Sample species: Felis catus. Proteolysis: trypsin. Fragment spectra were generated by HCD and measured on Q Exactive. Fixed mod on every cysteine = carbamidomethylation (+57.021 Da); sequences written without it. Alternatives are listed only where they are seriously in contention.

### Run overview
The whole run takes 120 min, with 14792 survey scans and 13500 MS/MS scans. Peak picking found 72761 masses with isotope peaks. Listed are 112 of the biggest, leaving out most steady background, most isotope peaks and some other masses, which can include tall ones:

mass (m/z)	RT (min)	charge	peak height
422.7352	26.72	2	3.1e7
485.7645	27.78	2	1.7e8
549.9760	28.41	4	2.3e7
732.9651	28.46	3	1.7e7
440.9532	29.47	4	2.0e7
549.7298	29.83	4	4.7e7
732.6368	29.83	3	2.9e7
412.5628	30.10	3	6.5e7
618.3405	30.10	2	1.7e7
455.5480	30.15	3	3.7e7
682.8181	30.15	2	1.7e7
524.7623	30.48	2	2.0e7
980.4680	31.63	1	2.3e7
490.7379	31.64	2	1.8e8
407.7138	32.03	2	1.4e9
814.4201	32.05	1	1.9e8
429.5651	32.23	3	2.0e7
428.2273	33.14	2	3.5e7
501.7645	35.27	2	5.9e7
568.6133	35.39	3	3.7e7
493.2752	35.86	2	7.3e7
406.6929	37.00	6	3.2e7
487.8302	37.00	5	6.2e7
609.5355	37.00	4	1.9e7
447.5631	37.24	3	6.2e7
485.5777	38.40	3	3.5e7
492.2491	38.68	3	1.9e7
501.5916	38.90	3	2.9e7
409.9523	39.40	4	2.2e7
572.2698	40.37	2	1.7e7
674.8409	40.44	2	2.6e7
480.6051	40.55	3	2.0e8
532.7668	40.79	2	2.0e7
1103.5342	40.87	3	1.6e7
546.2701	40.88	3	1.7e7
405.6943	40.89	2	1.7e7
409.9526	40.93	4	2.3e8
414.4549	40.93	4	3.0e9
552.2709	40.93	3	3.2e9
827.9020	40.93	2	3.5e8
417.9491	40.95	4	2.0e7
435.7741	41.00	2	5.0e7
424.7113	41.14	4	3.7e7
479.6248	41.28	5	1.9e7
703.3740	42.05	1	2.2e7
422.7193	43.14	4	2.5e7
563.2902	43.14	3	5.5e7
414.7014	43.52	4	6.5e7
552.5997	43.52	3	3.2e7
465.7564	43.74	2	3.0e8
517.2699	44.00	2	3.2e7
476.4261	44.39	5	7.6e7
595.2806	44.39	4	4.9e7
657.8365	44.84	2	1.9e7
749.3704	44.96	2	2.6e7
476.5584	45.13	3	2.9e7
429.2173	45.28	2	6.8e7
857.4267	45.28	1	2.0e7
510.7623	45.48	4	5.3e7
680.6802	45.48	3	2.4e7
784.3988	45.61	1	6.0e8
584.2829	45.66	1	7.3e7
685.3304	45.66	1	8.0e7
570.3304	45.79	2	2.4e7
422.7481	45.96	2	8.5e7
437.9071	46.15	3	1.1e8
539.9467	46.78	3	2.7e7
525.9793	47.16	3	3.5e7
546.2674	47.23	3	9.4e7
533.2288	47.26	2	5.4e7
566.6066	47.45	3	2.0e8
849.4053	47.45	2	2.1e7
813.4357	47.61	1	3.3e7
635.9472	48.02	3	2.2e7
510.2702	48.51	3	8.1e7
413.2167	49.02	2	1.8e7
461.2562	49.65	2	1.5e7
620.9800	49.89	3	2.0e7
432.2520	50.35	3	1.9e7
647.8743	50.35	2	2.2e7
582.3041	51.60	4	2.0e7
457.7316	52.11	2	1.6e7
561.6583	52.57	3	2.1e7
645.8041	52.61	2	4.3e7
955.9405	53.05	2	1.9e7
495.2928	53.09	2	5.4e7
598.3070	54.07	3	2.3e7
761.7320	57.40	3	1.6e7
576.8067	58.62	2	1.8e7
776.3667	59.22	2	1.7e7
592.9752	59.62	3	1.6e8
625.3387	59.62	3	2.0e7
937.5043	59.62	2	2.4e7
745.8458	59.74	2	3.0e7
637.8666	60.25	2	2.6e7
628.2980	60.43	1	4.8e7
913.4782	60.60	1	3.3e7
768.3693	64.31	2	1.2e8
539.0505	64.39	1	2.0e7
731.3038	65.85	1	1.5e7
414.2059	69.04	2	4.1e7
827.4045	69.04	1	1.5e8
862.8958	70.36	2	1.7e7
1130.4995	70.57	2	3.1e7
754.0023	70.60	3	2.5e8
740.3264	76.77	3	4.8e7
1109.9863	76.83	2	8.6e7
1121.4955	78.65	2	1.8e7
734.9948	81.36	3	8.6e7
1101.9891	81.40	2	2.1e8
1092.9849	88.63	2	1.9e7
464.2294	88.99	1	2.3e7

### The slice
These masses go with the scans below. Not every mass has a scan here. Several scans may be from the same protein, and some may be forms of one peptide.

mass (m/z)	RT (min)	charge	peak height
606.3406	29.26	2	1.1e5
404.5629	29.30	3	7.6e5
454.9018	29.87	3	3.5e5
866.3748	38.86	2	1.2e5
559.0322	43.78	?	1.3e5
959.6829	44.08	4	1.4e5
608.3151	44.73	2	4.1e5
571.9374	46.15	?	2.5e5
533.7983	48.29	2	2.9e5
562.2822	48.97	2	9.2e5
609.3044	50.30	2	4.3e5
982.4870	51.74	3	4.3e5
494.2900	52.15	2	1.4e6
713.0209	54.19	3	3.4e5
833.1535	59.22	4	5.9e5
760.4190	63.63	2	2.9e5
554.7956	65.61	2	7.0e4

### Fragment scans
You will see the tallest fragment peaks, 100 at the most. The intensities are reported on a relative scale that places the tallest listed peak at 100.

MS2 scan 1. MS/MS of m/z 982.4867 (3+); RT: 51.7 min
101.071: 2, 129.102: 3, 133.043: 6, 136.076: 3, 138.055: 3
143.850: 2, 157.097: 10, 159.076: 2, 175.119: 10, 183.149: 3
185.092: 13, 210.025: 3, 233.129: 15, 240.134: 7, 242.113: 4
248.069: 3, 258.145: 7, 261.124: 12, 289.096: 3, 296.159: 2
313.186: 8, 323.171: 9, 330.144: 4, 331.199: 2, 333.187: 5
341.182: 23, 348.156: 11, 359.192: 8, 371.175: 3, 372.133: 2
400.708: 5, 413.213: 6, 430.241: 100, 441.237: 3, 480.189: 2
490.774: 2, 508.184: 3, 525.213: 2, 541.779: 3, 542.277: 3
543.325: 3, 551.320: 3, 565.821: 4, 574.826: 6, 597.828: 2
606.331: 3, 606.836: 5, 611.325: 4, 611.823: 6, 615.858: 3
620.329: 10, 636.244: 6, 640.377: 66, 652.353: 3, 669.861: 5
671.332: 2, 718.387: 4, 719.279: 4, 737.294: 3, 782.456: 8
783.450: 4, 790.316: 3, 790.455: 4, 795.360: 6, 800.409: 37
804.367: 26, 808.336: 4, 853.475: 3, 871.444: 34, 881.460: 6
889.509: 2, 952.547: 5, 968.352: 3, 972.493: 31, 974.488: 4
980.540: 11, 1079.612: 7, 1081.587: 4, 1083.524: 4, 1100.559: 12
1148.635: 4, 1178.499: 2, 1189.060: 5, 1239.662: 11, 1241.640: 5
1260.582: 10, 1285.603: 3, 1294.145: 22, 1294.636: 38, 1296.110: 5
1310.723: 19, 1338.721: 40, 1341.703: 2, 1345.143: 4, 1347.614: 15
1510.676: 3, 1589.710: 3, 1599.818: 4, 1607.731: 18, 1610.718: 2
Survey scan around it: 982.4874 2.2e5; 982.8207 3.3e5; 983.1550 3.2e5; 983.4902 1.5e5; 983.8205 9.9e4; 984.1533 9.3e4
Peak identities:
y1 +R 175.119
y3 +GT 333.187
y4 +P 430.241
y5 +L 543.325
y6 +P 640.377
y7 +C 800.409
y7^2+ 400.708
y8 +A 871.444
y9 +T 972.493
y10 +Q 1100.559
y11 +C 1260.582
y12 +S 1347.614
y13 +Y 1510.676
y14 +P 1607.731
y14^2+ 804.367
y21^2+ 1189.060
b2 +VG 157.097
b3 +T 258.145
b4 +T 359.192
b8 782.456
b11 +PSL 1079.612
b12 +C 1239.662
b12^2+ 620.329
b13 +V 1338.721
b13^2+ 669.861
b14^2+ +P 718.387
y4-NH3 413.213
y10-NH3 1083.524
y10-H2O^2+ 541.779
y14-H2O 1589.710
y14-H2O^2+ 795.360
b3-H2O 240.134
b4-H2O 341.182
b6-H2O 551.320
b12-H2O^2+ 611.325
a2 129.102
a4 331.199
a13 1310.723
internal-GT 159.076
internal-PS 185.092
internal-PY-CO 233.129
internal-SC 248.069
internal-PY 261.124
internal-CQ 289.096
internal-PYS-H2O 330.144
internal-PYS 348.156
internal-CPL 371.175
internal-PYSC 508.184
internal-PYSCQ 636.244
internal-PYSCQT 737.294
imm(Q) 101.071
imm(C(cam)) 133.043
imm(Y) 136.076
y10-H2O^2+ isotope 542.277
b12-H2O^2+ isotope 611.823
Proposed peptides:
- VGTTPLGRPSLCVPYSCQTACPLPGTR (0.99)

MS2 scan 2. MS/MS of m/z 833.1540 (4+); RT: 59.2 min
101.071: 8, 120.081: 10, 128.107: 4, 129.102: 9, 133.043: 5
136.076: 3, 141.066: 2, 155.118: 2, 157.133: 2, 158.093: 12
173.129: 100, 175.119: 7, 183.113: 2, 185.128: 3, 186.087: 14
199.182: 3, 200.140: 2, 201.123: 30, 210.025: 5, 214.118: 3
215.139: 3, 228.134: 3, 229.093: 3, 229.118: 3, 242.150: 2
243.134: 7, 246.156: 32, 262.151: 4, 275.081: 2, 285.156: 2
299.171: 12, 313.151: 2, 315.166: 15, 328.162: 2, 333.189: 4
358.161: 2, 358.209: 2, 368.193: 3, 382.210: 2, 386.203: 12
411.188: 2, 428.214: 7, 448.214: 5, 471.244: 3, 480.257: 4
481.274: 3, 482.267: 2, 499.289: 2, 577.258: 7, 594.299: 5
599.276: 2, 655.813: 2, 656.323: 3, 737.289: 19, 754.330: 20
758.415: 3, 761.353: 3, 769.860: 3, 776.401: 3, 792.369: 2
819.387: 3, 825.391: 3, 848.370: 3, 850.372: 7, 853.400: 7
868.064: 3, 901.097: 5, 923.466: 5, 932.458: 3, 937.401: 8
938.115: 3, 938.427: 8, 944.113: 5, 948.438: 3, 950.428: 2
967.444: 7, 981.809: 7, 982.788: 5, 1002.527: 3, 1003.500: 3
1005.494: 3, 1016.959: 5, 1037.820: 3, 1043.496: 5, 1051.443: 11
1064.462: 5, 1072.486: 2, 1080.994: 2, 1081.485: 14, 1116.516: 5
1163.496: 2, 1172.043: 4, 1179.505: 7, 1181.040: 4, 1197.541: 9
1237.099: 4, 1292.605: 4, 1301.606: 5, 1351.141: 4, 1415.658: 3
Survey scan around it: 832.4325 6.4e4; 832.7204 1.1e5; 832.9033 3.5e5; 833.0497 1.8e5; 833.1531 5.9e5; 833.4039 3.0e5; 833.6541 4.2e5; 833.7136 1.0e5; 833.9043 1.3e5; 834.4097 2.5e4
Peak identities:
y1 +R 175.119
y2 +A 246.156
y4 +SD 448.214
y5 +E 577.258
y6 +C 737.289
y7 +L 850.372
y8 +S 937.401
y9 +N 1051.443
y10 +Q 1179.505
y11 +L 1292.605
y14^2+ +KDC 848.370
y16^2+ +SL 948.438
y17^2+ +H 1016.959
y18^2+ +Q 1080.994
y19^2+ +A 1116.516
y21^2+ +LQ 1237.099
y22^2+ +E 1301.606
y22^3+ 868.064
y23^2+ +V 1351.141
y23^3+ 901.097
y24^2+ +E 1415.658
y24^3+ 944.113
y25^3+ +L 981.809
y26^3+ +A 1005.494
y27^3+ +N 1043.496
b2 +TV 201.123
b3 +N 315.166
b4 +A 386.203
b5 +L 499.289
y1-NH3 158.093
y18-NH3^2+ 1072.486
y20-NH3^2+ 1172.043
b2-H2O 183.113
b4-H2O 368.193
b5-H2O 481.274
b5-NH3 482.267
a2 173.129
a4 358.209
internal-AL-CO 157.133
internal-AL 185.128
internal-NA 186.087
internal-VN 214.118
internal-LE-CO 215.139
internal-EV 229.118
internal-LQ 242.150
internal-LE 243.134
internal-VNA 285.156
internal-NAL 299.171
internal-QAQ 328.162
internal-EVE 358.161
internal-NALE 428.214
internal-LEVE 471.244
imm(Q) 101.071
imm(C(cam)) 133.043
Proposed peptides:
- TVNALEVELQAQHSLKDCLQNSLCESDAR with an M+1 precursor (0.99)

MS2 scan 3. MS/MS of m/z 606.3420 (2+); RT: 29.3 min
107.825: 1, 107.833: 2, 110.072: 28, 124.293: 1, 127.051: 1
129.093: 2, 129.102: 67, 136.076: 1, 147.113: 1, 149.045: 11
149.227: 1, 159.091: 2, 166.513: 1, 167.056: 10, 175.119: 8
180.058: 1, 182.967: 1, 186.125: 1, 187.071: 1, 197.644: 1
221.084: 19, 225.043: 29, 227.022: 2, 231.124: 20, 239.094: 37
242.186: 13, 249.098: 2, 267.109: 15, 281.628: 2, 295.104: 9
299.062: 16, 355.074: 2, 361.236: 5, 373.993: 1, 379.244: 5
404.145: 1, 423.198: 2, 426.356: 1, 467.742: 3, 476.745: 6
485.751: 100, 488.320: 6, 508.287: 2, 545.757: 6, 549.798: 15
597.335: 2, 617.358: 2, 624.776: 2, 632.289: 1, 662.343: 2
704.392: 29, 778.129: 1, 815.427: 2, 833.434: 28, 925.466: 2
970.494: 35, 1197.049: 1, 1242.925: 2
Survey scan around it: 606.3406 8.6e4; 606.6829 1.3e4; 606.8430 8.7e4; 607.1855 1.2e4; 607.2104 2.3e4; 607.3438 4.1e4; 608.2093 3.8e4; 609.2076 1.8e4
Peak identities:
y1 +R 175.119
y4 +LSL 488.320
y5 +E 617.358
y6 +S 704.392
y7 +E 833.434
y8 +H 970.494
y8^2+ 485.751
y9^2+ +K 549.798
b2 +IK 242.186
b3 +H 379.244
b4 +E 508.287
y7-H2O 815.427
y8-H2O^2+ 476.745
b3-H2O 361.236
p-H2O^2+ 597.335
internal-HE-H2O 249.098
internal-HE 267.109
imm(H) 110.072
Proposed peptides:
- IKHESELSLR (0.99)

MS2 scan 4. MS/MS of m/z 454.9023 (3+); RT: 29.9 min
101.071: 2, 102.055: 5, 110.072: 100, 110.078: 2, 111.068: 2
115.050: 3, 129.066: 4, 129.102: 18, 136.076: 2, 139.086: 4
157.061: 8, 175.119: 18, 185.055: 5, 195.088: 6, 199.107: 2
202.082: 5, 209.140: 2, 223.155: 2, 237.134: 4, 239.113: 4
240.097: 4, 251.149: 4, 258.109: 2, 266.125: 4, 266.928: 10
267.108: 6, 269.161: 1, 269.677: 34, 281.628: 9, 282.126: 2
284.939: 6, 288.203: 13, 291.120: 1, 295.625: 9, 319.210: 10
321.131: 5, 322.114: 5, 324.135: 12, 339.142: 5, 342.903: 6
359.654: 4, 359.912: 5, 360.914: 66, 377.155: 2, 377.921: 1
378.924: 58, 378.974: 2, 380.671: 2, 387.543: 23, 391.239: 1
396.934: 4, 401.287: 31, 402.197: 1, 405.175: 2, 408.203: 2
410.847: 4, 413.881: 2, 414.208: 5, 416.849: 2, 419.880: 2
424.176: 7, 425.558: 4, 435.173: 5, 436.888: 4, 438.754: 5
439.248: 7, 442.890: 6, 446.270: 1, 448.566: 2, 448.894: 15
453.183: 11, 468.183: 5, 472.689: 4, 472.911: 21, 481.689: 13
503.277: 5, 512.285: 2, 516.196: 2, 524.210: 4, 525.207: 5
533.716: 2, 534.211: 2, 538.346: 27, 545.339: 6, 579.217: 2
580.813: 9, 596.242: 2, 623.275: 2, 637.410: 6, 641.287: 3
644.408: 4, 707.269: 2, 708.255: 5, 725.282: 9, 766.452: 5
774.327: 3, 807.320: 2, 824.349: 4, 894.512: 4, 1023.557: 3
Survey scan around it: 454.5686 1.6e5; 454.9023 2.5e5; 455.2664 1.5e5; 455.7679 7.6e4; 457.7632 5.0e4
Peak identities:
y1 +R 175.119
y2 +L 288.203
y3 +I 401.287
y4 +H 538.346
y4^2+ 269.677
y5 +V 637.410
y5^2+ 319.210
y6 +E 766.452
y7 +Q 894.512
y8 +E 1023.557
y8^2+ 512.285
y9^2+ +H 580.813
y9^3+ 387.543
y10^3+ +N 425.558
b2 +SN 202.082
b3 +H 339.142
b4 +E 468.183
b5 +Q 596.242
b6 +E 725.282
b7 +V 824.349
y7-H2O^2+ 438.754
y7-NH3^2+ 439.248
y8-H2O^2+ 503.277
b2-NH3 185.055
b3-H2O 321.131
b3-NH3 322.114
b5-NH3 579.217
b6-H2O 707.269
b6-NH3 708.255
b7-NH3 807.320
b8-NH3^2+ 472.689
p-H2O^3+ 448.566
p-NH3^3+ 448.894
internal-VH-CO 209.140
internal-HI-CO 223.155
internal-VH 237.134
internal-HE-CO 239.113
internal-EQ-H2O 240.097
internal-HI 251.149
internal-EQ 258.109
internal-HE 267.108
internal-HEQE 524.210
imm(Q) 101.071
imm(E) 102.055
imm(H) 110.072
Proposed peptides:
- SNHEQEVHILR with an M+1 precursor (0.99)

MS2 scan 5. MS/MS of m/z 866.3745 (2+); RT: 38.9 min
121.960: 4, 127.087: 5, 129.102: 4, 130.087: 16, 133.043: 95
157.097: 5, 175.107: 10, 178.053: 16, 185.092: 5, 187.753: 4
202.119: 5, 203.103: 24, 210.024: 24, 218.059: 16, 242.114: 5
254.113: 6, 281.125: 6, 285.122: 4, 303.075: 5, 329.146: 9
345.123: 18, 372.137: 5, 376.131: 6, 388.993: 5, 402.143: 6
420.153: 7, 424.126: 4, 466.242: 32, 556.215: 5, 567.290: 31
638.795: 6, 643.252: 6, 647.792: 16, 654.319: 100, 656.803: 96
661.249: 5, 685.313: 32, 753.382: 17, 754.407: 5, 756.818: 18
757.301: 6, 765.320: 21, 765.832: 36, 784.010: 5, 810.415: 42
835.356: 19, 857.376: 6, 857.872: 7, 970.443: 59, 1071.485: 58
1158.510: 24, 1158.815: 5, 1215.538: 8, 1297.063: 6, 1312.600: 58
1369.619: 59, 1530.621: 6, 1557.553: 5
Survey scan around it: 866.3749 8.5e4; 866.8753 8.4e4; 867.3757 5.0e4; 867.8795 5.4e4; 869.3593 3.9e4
Peak identities:
y4 466.242
y5 +T 567.290
y6 +S 654.319
y7 +V 753.382
y8 +G 810.415
y9 +C 970.443
y10 +T 1071.485
y11 +S 1158.510
y12 +G 1215.538
y13 +P 1312.600
y13^2+ 656.803
y14 +G 1369.619
y14^2+ 685.313
y15^2+ +C 765.320
b2 +TT 203.103
b4 +CG 420.153
b7 +PGS 661.249
y13-H2O^2+ 647.792
y15-NH3^2+ 756.818
b2-H2O 185.092
b3-H2O 345.123
b4-H2O 402.143
b6-H2O 556.215
b7-H2O 643.252
a2 175.107
p-H2O^2+ 857.376
p-NH3^2+ 857.872
internal-GV-CO 129.102
internal-GV 157.097
internal-CG 218.059
internal-PGS 242.114
imm(C(cam)) 133.043
Proposed peptides:
- TTCGPGSTCGVSTGSRF (0.99)

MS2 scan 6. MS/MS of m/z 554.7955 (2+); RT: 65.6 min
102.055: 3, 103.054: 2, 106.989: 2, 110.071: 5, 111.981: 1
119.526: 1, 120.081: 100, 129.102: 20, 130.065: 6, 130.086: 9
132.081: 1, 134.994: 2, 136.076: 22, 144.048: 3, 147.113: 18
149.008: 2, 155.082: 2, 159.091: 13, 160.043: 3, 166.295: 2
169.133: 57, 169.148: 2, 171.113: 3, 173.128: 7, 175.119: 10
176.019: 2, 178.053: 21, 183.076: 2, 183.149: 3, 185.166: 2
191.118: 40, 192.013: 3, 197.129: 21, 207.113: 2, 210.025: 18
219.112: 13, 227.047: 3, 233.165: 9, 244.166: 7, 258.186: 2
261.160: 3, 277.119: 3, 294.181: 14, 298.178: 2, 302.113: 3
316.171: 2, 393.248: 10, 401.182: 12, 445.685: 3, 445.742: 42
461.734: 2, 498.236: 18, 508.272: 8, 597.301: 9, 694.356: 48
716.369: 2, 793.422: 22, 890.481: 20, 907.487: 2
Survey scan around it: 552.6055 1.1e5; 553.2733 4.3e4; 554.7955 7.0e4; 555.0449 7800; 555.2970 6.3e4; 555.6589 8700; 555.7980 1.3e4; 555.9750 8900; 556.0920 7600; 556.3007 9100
Peak identities:
y1 +K 147.113
y2 +F 294.181
y3 +V 393.248
y4 +D 508.272
y5 +W 694.356
y6 +V 793.422
y7 +P 890.481
y7^2+ 445.742
b2 +FA 219.112
b3 +P 316.171
y1-H2O 129.102
y1-NH3 130.086
a2 191.118
internal-PV-CO 169.133
internal-PV 197.129
internal-WD 302.113
internal-VWD 401.182
internal-PVWD 498.236
internal-PVWDV 597.301
imm(F) 120.081
imm(W) 159.091
Proposed peptides:
- FAPVWDVFK (0.99)

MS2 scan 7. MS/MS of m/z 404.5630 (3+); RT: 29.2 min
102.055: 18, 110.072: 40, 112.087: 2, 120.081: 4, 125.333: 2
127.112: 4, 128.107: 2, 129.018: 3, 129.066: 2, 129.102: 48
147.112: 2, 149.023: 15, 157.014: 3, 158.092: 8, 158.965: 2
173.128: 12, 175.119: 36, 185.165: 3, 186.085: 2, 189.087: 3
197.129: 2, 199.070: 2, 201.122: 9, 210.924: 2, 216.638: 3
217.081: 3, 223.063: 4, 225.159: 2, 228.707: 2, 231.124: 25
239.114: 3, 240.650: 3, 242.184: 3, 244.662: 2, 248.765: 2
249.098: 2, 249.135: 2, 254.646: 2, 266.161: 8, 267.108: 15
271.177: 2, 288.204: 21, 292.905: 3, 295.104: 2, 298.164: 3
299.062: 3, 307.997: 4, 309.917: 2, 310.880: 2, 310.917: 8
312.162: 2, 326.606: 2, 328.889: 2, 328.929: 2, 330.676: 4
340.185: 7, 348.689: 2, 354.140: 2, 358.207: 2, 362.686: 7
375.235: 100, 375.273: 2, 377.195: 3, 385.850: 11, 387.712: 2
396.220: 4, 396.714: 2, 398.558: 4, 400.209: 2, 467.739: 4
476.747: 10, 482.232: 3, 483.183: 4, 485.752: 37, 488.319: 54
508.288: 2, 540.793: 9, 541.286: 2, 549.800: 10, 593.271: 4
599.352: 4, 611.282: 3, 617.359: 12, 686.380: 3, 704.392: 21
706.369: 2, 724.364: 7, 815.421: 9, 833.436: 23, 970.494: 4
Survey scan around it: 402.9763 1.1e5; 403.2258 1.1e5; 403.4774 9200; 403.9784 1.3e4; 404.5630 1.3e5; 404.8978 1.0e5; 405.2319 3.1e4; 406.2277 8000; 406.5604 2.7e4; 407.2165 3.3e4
Same neutral mass as scan 3, in a different charge state and at about the same time. Recurring here: that scan's y1, y4, y5, y6, y7, y8, y8^2+ and y9^2+.
Peak identities:
y1 +R 175.119
y2 +L 288.204
y3 +S 375.235
y4 +L 488.319
y4^2+ 244.662
y5 +E 617.359
y6 +S 704.392
y7 +E 833.436
y8 +H 970.494
y8^2+ 485.752
y9^2+ +K 549.800
b2 +IK 242.184
b4 +HE 508.288
b4^2+ 254.646
b5^2+ +S 298.164
b6 +E 724.364
b6^2+ 362.686
y1-NH3 158.092
y2-NH3 271.177
y3-NH3 358.207
y5-H2O 599.352
y6-H2O 686.380
y7-H2O 815.421
y8-H2O^2+ 476.747
y9-H2O^2+ 540.793
y9-NH3^2+ 541.286
b2-NH3 225.159
p-H2O^3+ 398.558
internal-LS-CO 173.128
internal-ES-CO 189.087
internal-ES-H2O 199.070
internal-LS 201.122
internal-ES 217.081
internal-HE-CO 239.114
internal-HE-H2O 249.098
internal-KH 266.161
internal-HE 267.108
internal-HES 354.140
internal-HESE 483.183
imm(E) 102.055
imm(H) 110.072
imm(R-NH3) 112.087
Proposed peptides:
- IKHESELSLR (0.99)

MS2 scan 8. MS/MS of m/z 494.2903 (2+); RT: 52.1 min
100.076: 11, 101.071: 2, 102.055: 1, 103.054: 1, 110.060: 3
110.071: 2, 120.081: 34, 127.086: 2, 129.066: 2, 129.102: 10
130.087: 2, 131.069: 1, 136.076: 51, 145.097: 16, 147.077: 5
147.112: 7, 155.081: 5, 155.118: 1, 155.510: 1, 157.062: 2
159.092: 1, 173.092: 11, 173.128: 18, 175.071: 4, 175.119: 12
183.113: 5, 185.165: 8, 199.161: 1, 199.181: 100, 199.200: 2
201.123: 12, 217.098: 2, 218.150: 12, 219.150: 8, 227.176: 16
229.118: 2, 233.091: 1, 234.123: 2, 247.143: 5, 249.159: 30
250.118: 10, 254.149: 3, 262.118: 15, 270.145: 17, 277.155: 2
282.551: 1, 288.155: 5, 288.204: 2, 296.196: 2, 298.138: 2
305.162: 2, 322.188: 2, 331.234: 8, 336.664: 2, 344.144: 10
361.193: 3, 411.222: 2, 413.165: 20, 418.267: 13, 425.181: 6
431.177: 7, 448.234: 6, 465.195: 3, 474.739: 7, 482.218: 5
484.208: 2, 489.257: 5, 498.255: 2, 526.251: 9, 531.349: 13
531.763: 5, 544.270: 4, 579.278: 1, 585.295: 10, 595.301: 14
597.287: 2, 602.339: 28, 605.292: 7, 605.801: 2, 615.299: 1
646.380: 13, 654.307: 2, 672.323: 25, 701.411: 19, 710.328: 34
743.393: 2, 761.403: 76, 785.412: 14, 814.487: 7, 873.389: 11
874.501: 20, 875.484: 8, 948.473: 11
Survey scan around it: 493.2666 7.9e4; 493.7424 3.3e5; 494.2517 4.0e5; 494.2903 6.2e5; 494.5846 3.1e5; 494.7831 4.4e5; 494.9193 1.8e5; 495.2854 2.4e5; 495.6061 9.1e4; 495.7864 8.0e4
Peak identities:
y1 +K 147.112
y2 +A 218.150
y3 +L 331.234
y4 +S 418.267
y5 +L 531.349
y6 +D 646.380
y7 +D 761.403
b2 +LL 227.176
y1-H2O 129.102
y1-NH3 130.087
y2-NH3 201.123
y7-H2O 743.393
a2 199.181
internal-LDD 344.144
internal-DDLS 431.177
Proposed peptides:
- LLDDLSLAK (0.99)

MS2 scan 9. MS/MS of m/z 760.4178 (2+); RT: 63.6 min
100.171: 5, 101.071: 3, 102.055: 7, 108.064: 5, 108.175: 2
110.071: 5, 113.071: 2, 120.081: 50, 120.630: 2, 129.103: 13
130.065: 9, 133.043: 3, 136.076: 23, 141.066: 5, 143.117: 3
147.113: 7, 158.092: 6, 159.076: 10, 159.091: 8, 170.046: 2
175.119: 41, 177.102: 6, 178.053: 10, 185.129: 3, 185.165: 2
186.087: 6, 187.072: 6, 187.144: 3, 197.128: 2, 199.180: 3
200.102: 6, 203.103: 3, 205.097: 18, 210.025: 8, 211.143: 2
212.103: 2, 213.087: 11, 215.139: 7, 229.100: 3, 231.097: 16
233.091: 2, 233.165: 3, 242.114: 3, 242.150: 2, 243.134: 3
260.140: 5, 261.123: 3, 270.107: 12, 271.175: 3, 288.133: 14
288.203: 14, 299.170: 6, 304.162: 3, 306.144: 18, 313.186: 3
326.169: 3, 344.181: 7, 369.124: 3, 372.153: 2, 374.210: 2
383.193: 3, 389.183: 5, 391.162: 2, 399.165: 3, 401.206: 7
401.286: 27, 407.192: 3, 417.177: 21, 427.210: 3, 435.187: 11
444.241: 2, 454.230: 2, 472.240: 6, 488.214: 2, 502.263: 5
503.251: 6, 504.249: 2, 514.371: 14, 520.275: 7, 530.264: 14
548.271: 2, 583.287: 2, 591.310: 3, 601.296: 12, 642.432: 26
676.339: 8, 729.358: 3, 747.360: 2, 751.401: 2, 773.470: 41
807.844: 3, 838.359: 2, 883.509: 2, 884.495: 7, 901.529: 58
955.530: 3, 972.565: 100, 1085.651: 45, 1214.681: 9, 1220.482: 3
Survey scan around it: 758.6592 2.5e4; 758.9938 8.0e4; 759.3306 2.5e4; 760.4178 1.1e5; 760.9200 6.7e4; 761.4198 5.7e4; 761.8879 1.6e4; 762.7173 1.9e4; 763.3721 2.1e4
Peak identities:
y1 +R 175.119
y2 +I 288.203
y3 +L 401.286
y4 +I 514.371
y5 +Q 642.432
y6 +M 773.470
y7 +Q 901.529
y8 +A 972.565
y9 +L 1085.651
y10 +E 1214.681
b2 +FG 205.097
b3 +T 306.144
b4 +E 435.187
b5 +L 548.271
b7 +AQ 747.360
y1-NH3 158.092
y2-NH3 271.175
y7-NH3 884.495
y8-NH3 955.530
b3-H2O 288.133
b4-H2O 417.177
b5-H2O 530.264
b6-H2O 601.296
b7-H2O 729.358
a2 177.102
a4 407.192
a5 520.275
internal-GT-H2O 141.066
internal-GT 159.076
internal-LA 185.129
internal-AQ 200.102
internal-TE-CO 203.103
internal-TE-H2O 213.087
internal-EL-CO 215.139
internal-TE 231.097
internal-QI 242.150
internal-EL 243.134
internal-LAQ 313.186
internal-TEL-H2O 326.169
internal-TEL 344.181
internal-GTEL 401.206
imm(Q) 101.071
imm(E) 102.055
imm(F) 120.081
Proposed peptides:
- FGTELAQMQILIR (0.99)

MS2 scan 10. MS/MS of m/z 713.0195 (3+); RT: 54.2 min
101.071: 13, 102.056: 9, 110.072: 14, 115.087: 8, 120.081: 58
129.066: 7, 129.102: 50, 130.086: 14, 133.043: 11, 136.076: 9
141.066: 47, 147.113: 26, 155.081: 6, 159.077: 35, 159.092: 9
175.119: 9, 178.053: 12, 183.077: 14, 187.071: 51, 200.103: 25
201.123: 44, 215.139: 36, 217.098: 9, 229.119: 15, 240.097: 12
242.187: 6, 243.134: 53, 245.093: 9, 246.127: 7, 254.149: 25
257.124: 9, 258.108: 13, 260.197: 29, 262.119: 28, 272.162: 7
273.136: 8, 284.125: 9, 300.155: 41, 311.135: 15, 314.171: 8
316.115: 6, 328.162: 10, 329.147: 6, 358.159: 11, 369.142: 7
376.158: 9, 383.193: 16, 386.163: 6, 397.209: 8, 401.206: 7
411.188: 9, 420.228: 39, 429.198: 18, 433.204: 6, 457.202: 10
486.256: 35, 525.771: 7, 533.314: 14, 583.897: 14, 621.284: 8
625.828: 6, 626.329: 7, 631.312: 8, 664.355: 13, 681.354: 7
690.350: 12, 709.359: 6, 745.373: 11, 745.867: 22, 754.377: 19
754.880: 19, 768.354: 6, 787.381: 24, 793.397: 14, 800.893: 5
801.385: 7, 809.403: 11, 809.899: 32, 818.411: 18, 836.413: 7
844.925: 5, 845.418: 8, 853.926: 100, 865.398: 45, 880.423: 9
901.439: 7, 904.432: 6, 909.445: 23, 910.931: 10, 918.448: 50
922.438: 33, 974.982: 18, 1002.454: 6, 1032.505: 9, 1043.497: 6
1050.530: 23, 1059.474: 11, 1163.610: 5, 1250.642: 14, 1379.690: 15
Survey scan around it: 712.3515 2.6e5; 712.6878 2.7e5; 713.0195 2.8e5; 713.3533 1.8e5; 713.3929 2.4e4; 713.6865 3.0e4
Peak identities:
y1 +K 147.113
y2 +L 260.197
y3 +C 420.228
y4 +L 533.314
y5 +M 664.355
y6 +E 793.397
y7 +E 922.438
y8 +K 1050.530
y8^2+ 525.771
y9 +L 1163.610
y10 +S 1250.642
y10^2+ 625.828
y11 +E 1379.690
y11^2+ 690.350
y12^2+ +Q 754.377
y13^2+ +Q 818.411
y14^2+ +A 853.926
y15^2+ +E 918.448
y16^2+ +L 974.982
y17^2+ +D 1032.505
b2 +AD 187.071
b3 +L 300.155
b4 +E 429.198
y1-H2O 129.102
y1-NH3 130.086
y2-H2O 242.187
y7-H2O 904.432
y12-H2O^2+ 745.373
y12-NH3^2+ 745.867
y13-H2O^2+ 809.403
y13-NH3^2+ 809.899
y14-H2O^2+ 844.925
y14-NH3^2+ 845.418
y15-H2O^2+ 909.445
b4-H2O 411.188
a2 159.077
a3 272.162
a4 401.206
internal-AQ 200.103
internal-SL 201.123
internal-LE-CO 215.139
internal-DL 229.119
internal-QE-H2O 240.097
internal-LE 243.134
internal-QQ 257.124
internal-QE 258.108
internal-EAQ-H2O 311.135
internal-LEA 314.171
internal-AQQ 328.162
internal-EAQ 329.147
internal-DLE 358.159
internal-EAQQ 457.202
imm(Q) 101.071
imm(E) 102.056
imm(C(cam)) 133.043
y10^2+ isotope 626.329
y12^2+ isotope 754.880
Proposed peptides:
- ADLEAQQESLKEEMLCLK with an M+2 precursor (0.99)

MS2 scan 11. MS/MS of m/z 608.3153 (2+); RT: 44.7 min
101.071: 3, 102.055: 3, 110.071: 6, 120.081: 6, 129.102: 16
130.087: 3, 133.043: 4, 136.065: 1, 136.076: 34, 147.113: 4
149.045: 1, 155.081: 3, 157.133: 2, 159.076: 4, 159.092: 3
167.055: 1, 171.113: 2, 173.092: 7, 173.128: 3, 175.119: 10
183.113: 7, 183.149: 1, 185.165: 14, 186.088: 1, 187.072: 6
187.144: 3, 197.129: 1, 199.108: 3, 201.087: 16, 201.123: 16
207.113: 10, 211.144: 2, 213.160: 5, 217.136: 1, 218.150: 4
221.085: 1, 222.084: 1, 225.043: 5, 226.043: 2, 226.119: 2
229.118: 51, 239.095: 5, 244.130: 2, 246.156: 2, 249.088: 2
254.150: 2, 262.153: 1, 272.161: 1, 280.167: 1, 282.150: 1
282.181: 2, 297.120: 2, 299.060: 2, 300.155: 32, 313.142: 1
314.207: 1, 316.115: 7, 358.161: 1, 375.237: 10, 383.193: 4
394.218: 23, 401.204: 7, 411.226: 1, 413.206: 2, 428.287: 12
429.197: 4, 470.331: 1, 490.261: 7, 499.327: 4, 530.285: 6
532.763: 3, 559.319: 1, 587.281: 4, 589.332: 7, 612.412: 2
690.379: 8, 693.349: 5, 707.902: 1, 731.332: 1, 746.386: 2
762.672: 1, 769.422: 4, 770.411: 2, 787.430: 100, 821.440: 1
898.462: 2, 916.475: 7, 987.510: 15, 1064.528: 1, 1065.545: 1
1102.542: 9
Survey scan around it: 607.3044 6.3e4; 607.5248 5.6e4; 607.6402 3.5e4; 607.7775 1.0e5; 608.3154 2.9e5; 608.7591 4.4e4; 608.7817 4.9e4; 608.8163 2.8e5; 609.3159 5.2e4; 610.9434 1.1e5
Peak identities:
y1 +R 175.119
y2 +S 262.153
y3 +L 375.237
y4 +D 490.261
y5 +V 589.332
y6 +T 690.379
y7 +P 787.430
y7^2+ 394.218
y8 +E 916.475
y9 +A 987.510
y10 +D 1102.542
b2 +LD 229.118
b3 +A 300.155
b4 +E 429.197
y7-H2O 769.422
y7-NH3 770.411
y8-H2O 898.462
a2 201.123
a3 272.161
a4 401.204
internal-DA-CO 159.076
internal-PT-CO 171.113
internal-AE-CO 173.092
internal-DA 187.072
internal-PT 199.108
internal-AE 201.087
internal-DAE 316.115
internal-PTVD 413.206
imm(E) 102.055
Proposed peptides:
- LDAEPTVDLSR (0.99)

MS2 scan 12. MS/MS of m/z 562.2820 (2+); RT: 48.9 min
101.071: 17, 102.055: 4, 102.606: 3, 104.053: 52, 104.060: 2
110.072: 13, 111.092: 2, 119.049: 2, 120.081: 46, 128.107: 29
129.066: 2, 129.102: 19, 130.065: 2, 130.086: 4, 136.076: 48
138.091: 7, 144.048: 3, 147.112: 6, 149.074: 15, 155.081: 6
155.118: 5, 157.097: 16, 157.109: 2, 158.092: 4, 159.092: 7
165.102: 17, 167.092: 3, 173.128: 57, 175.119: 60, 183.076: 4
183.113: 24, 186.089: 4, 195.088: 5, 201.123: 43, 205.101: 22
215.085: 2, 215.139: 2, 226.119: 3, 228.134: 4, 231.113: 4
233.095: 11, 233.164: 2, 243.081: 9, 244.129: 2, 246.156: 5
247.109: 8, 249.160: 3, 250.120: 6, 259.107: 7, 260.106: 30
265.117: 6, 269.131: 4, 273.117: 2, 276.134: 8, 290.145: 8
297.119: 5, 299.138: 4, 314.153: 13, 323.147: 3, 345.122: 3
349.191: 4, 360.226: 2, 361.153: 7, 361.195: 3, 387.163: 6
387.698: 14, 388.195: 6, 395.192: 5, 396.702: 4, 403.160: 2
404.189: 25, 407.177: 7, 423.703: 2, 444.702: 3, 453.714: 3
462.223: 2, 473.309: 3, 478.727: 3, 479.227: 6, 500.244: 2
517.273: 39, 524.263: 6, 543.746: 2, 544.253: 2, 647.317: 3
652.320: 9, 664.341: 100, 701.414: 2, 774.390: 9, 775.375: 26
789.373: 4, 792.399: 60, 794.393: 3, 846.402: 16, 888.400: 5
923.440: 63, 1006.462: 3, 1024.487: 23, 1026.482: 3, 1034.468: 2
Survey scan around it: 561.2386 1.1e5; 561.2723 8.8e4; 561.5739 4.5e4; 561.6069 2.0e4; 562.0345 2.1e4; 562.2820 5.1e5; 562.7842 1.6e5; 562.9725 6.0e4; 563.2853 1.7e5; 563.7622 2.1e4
Peak identities:
y1 +R 175.119
y2 +D 290.145
y3 +N 404.189
y4 +L 517.273
y5 +F 664.341
y6 +Q 792.399
y6^2+ 396.702
y7 +M 923.440
y7^2+ 462.223
y8 +T 1024.487
b2 +VT 201.123
y1-H2O 157.109
y1-NH3 158.092
y2-NH3 273.117
y3-NH3 387.163
y4-NH3 500.244
y5-NH3 647.317
y6-H2O 774.390
y6-NH3 775.375
y6-H2O^2+ 387.698
y7-NH3^2+ 453.714
b2-H2O 183.113
b3-H2O 314.153
a2 173.128
internal-TM-CO 205.101
internal-TM-H2O 215.085
internal-LN 228.134
internal-TM 233.095
internal-MQ 260.106
internal-QF 276.134
internal-TMQ 361.153
internal-MQF 407.177
imm(Q) 101.071
imm(M) 104.053
imm(F) 120.081
Proposed peptides:
- VTMQFLNDR (0.99)

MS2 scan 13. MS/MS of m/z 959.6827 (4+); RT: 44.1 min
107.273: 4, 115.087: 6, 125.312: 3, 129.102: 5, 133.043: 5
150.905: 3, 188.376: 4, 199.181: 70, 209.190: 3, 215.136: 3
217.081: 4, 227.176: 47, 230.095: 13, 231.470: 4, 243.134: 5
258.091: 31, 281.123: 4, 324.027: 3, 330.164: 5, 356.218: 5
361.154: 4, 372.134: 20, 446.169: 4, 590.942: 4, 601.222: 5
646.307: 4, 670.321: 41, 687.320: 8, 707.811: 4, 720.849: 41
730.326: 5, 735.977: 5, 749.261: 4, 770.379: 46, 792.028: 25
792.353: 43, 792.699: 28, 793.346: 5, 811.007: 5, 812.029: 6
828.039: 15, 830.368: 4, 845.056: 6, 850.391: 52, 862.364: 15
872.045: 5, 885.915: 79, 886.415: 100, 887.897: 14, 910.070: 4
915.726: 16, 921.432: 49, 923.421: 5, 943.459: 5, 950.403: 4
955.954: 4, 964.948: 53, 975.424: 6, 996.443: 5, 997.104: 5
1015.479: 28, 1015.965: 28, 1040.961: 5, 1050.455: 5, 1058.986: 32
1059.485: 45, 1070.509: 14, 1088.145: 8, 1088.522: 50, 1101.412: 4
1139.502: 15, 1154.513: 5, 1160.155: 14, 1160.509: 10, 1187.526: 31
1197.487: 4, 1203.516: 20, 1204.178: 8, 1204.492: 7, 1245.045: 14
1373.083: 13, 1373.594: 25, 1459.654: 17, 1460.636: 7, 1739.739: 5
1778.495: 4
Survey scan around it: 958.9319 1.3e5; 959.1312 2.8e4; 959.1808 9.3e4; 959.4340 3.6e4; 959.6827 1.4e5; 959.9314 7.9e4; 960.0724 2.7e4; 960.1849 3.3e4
Peak identities:
y12^2+ 670.321
y13^2+ +T 720.849
y14^2+ +V 770.379
y15^2+ +C 850.391
y16^2+ +A 885.915
y16^3+ 590.942
y17^2+ +A 921.432
y18^2+ +S 964.948
y19^2+ +T 1015.479
y20^2+ +S 1058.986
y22^2+ +PC 1187.526
y22^3+ 792.028
y25^2+ +PCN 1373.083
y25^3+ 915.726
b2 +LL 227.176
b3 +E 356.218
b6 +SED 687.320
b9 +CKL 1088.522
b12 +PCN 1459.654
b12^2+ 730.326
b17^2+ 996.443
y10-NH3 1154.513
y18-H2O^2+ 955.954
b9-H2O 1070.509
a2 199.181
internal-ES 217.081
internal-PC-CO 230.095
internal-LE 243.134
internal-PC 258.091
internal-LES 330.164
internal-CVT 361.154
internal-PCN 372.134
internal-PCST 446.169
imm(C(cam)) 133.043
y16^2+ isotope 886.415
y20^2+ isotope 1059.485
y25^2+ isotope 1373.594
Proposed peptides:
- LLESEDCKLPCNPCSTSAACVTPACAPRPSCAPR with an M+3 precursor (0.75)
- LLESEDCKLPCN(deam)PCSTSAACVTPACAPRPSCAPR with an M+2 precursor (0.15)
Deamidation and a 13C precursor both add about 1 Da.

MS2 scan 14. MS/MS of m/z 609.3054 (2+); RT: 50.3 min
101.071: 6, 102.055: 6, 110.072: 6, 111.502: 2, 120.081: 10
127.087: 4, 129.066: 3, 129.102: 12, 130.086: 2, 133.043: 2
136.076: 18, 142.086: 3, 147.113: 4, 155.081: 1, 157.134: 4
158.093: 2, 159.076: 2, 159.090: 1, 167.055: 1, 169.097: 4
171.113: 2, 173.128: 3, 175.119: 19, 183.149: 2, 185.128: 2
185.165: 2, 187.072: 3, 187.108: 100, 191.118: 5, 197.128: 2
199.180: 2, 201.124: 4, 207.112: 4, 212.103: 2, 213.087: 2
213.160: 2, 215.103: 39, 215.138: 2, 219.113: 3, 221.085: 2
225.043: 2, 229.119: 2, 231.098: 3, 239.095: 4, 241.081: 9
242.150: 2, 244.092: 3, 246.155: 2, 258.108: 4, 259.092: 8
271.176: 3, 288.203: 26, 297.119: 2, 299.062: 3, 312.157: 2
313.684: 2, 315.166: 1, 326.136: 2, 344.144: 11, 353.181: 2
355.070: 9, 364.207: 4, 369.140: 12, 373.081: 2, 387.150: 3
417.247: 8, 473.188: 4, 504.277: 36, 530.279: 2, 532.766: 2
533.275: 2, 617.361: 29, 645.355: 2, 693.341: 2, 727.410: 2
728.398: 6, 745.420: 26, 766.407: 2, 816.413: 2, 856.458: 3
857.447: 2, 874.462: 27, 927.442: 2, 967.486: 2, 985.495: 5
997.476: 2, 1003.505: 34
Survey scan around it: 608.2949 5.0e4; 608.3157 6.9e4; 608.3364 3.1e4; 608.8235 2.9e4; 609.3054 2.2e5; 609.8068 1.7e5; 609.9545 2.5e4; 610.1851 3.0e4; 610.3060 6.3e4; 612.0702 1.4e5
Peak identities:
y1 +R 175.119
y2 +I 288.203
y3 +E 417.247
y4 +S 504.277
y5 +L 617.361
y6 +Q 745.420
y7 +E 874.462
y8 +E 1003.505
b2 +DV 215.103
b3 +E 344.144
b4 +E 473.188
y1-NH3 158.093
y2-NH3 271.176
y6-H2O 727.410
y6-NH3 728.398
y6-H2O^2+ 364.207
y7-H2O 856.458
y8-H2O 985.495
b3-H2O 326.136
a2 187.108
internal-LS-CO 173.128
internal-LS 201.124
internal-VE 229.119
internal-EE-CO 231.098
internal-EE-H2O 241.081
internal-QL 242.150
internal-EQ 258.108
internal-EE 259.092
internal-EEQ-H2O 369.140
internal-EEQ 387.150
imm(Q) 101.071
imm(E) 102.055
Proposed peptides:
- DVEEQLSEIR (0.99)

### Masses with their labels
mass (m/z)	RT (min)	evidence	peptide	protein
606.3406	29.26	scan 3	IKHESELSLR	KRT38
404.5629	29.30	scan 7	IKHESELSLR	KRT38
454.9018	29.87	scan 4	SNHEQEVHILR with an M+1 precursor	KRT38
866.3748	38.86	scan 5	TTCGPGSTCGVSTGSRF	KRT38
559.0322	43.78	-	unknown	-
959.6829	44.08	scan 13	LLESEDCKLPCNPCSTSAACVTPACAPRPSCAPR with an M+3 precursor (uncertain)	KRT38
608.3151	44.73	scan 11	LDAEPTVDLSR	KRT38
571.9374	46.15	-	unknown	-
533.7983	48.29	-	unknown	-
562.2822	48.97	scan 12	VTMQFLNDR	KRT38
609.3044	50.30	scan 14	DVEEQLSEIR	KRT38
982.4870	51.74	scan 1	VGTTPLGRPSLCVPYSCQTACPLPGTR	KRT38
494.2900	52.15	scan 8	LLDDLSLAK	KRT38
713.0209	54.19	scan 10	ADLEAQQESLKEEMLCLK with an M+2 precursor	KRT38
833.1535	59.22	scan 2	TVNALEVELQAQHSLKDCLQNSLCESDAR with an M+1 precursor	KRT38
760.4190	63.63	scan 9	FGTELAQMQILIR	KRT38
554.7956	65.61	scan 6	FAPVWDVFK	FCHO2

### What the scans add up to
- Scans 1, 2, 3, 4, 5, 7, 8, 9, 10, 11, 12, 13 and 14: 12 peptides of IF rod domain-containing protein (KRT38, A0ABI7Z295). These scans cover residues 57-83, 106-114, 191-200, 213-250, 261-271, 326-377 and 407-457 of its 457 residues.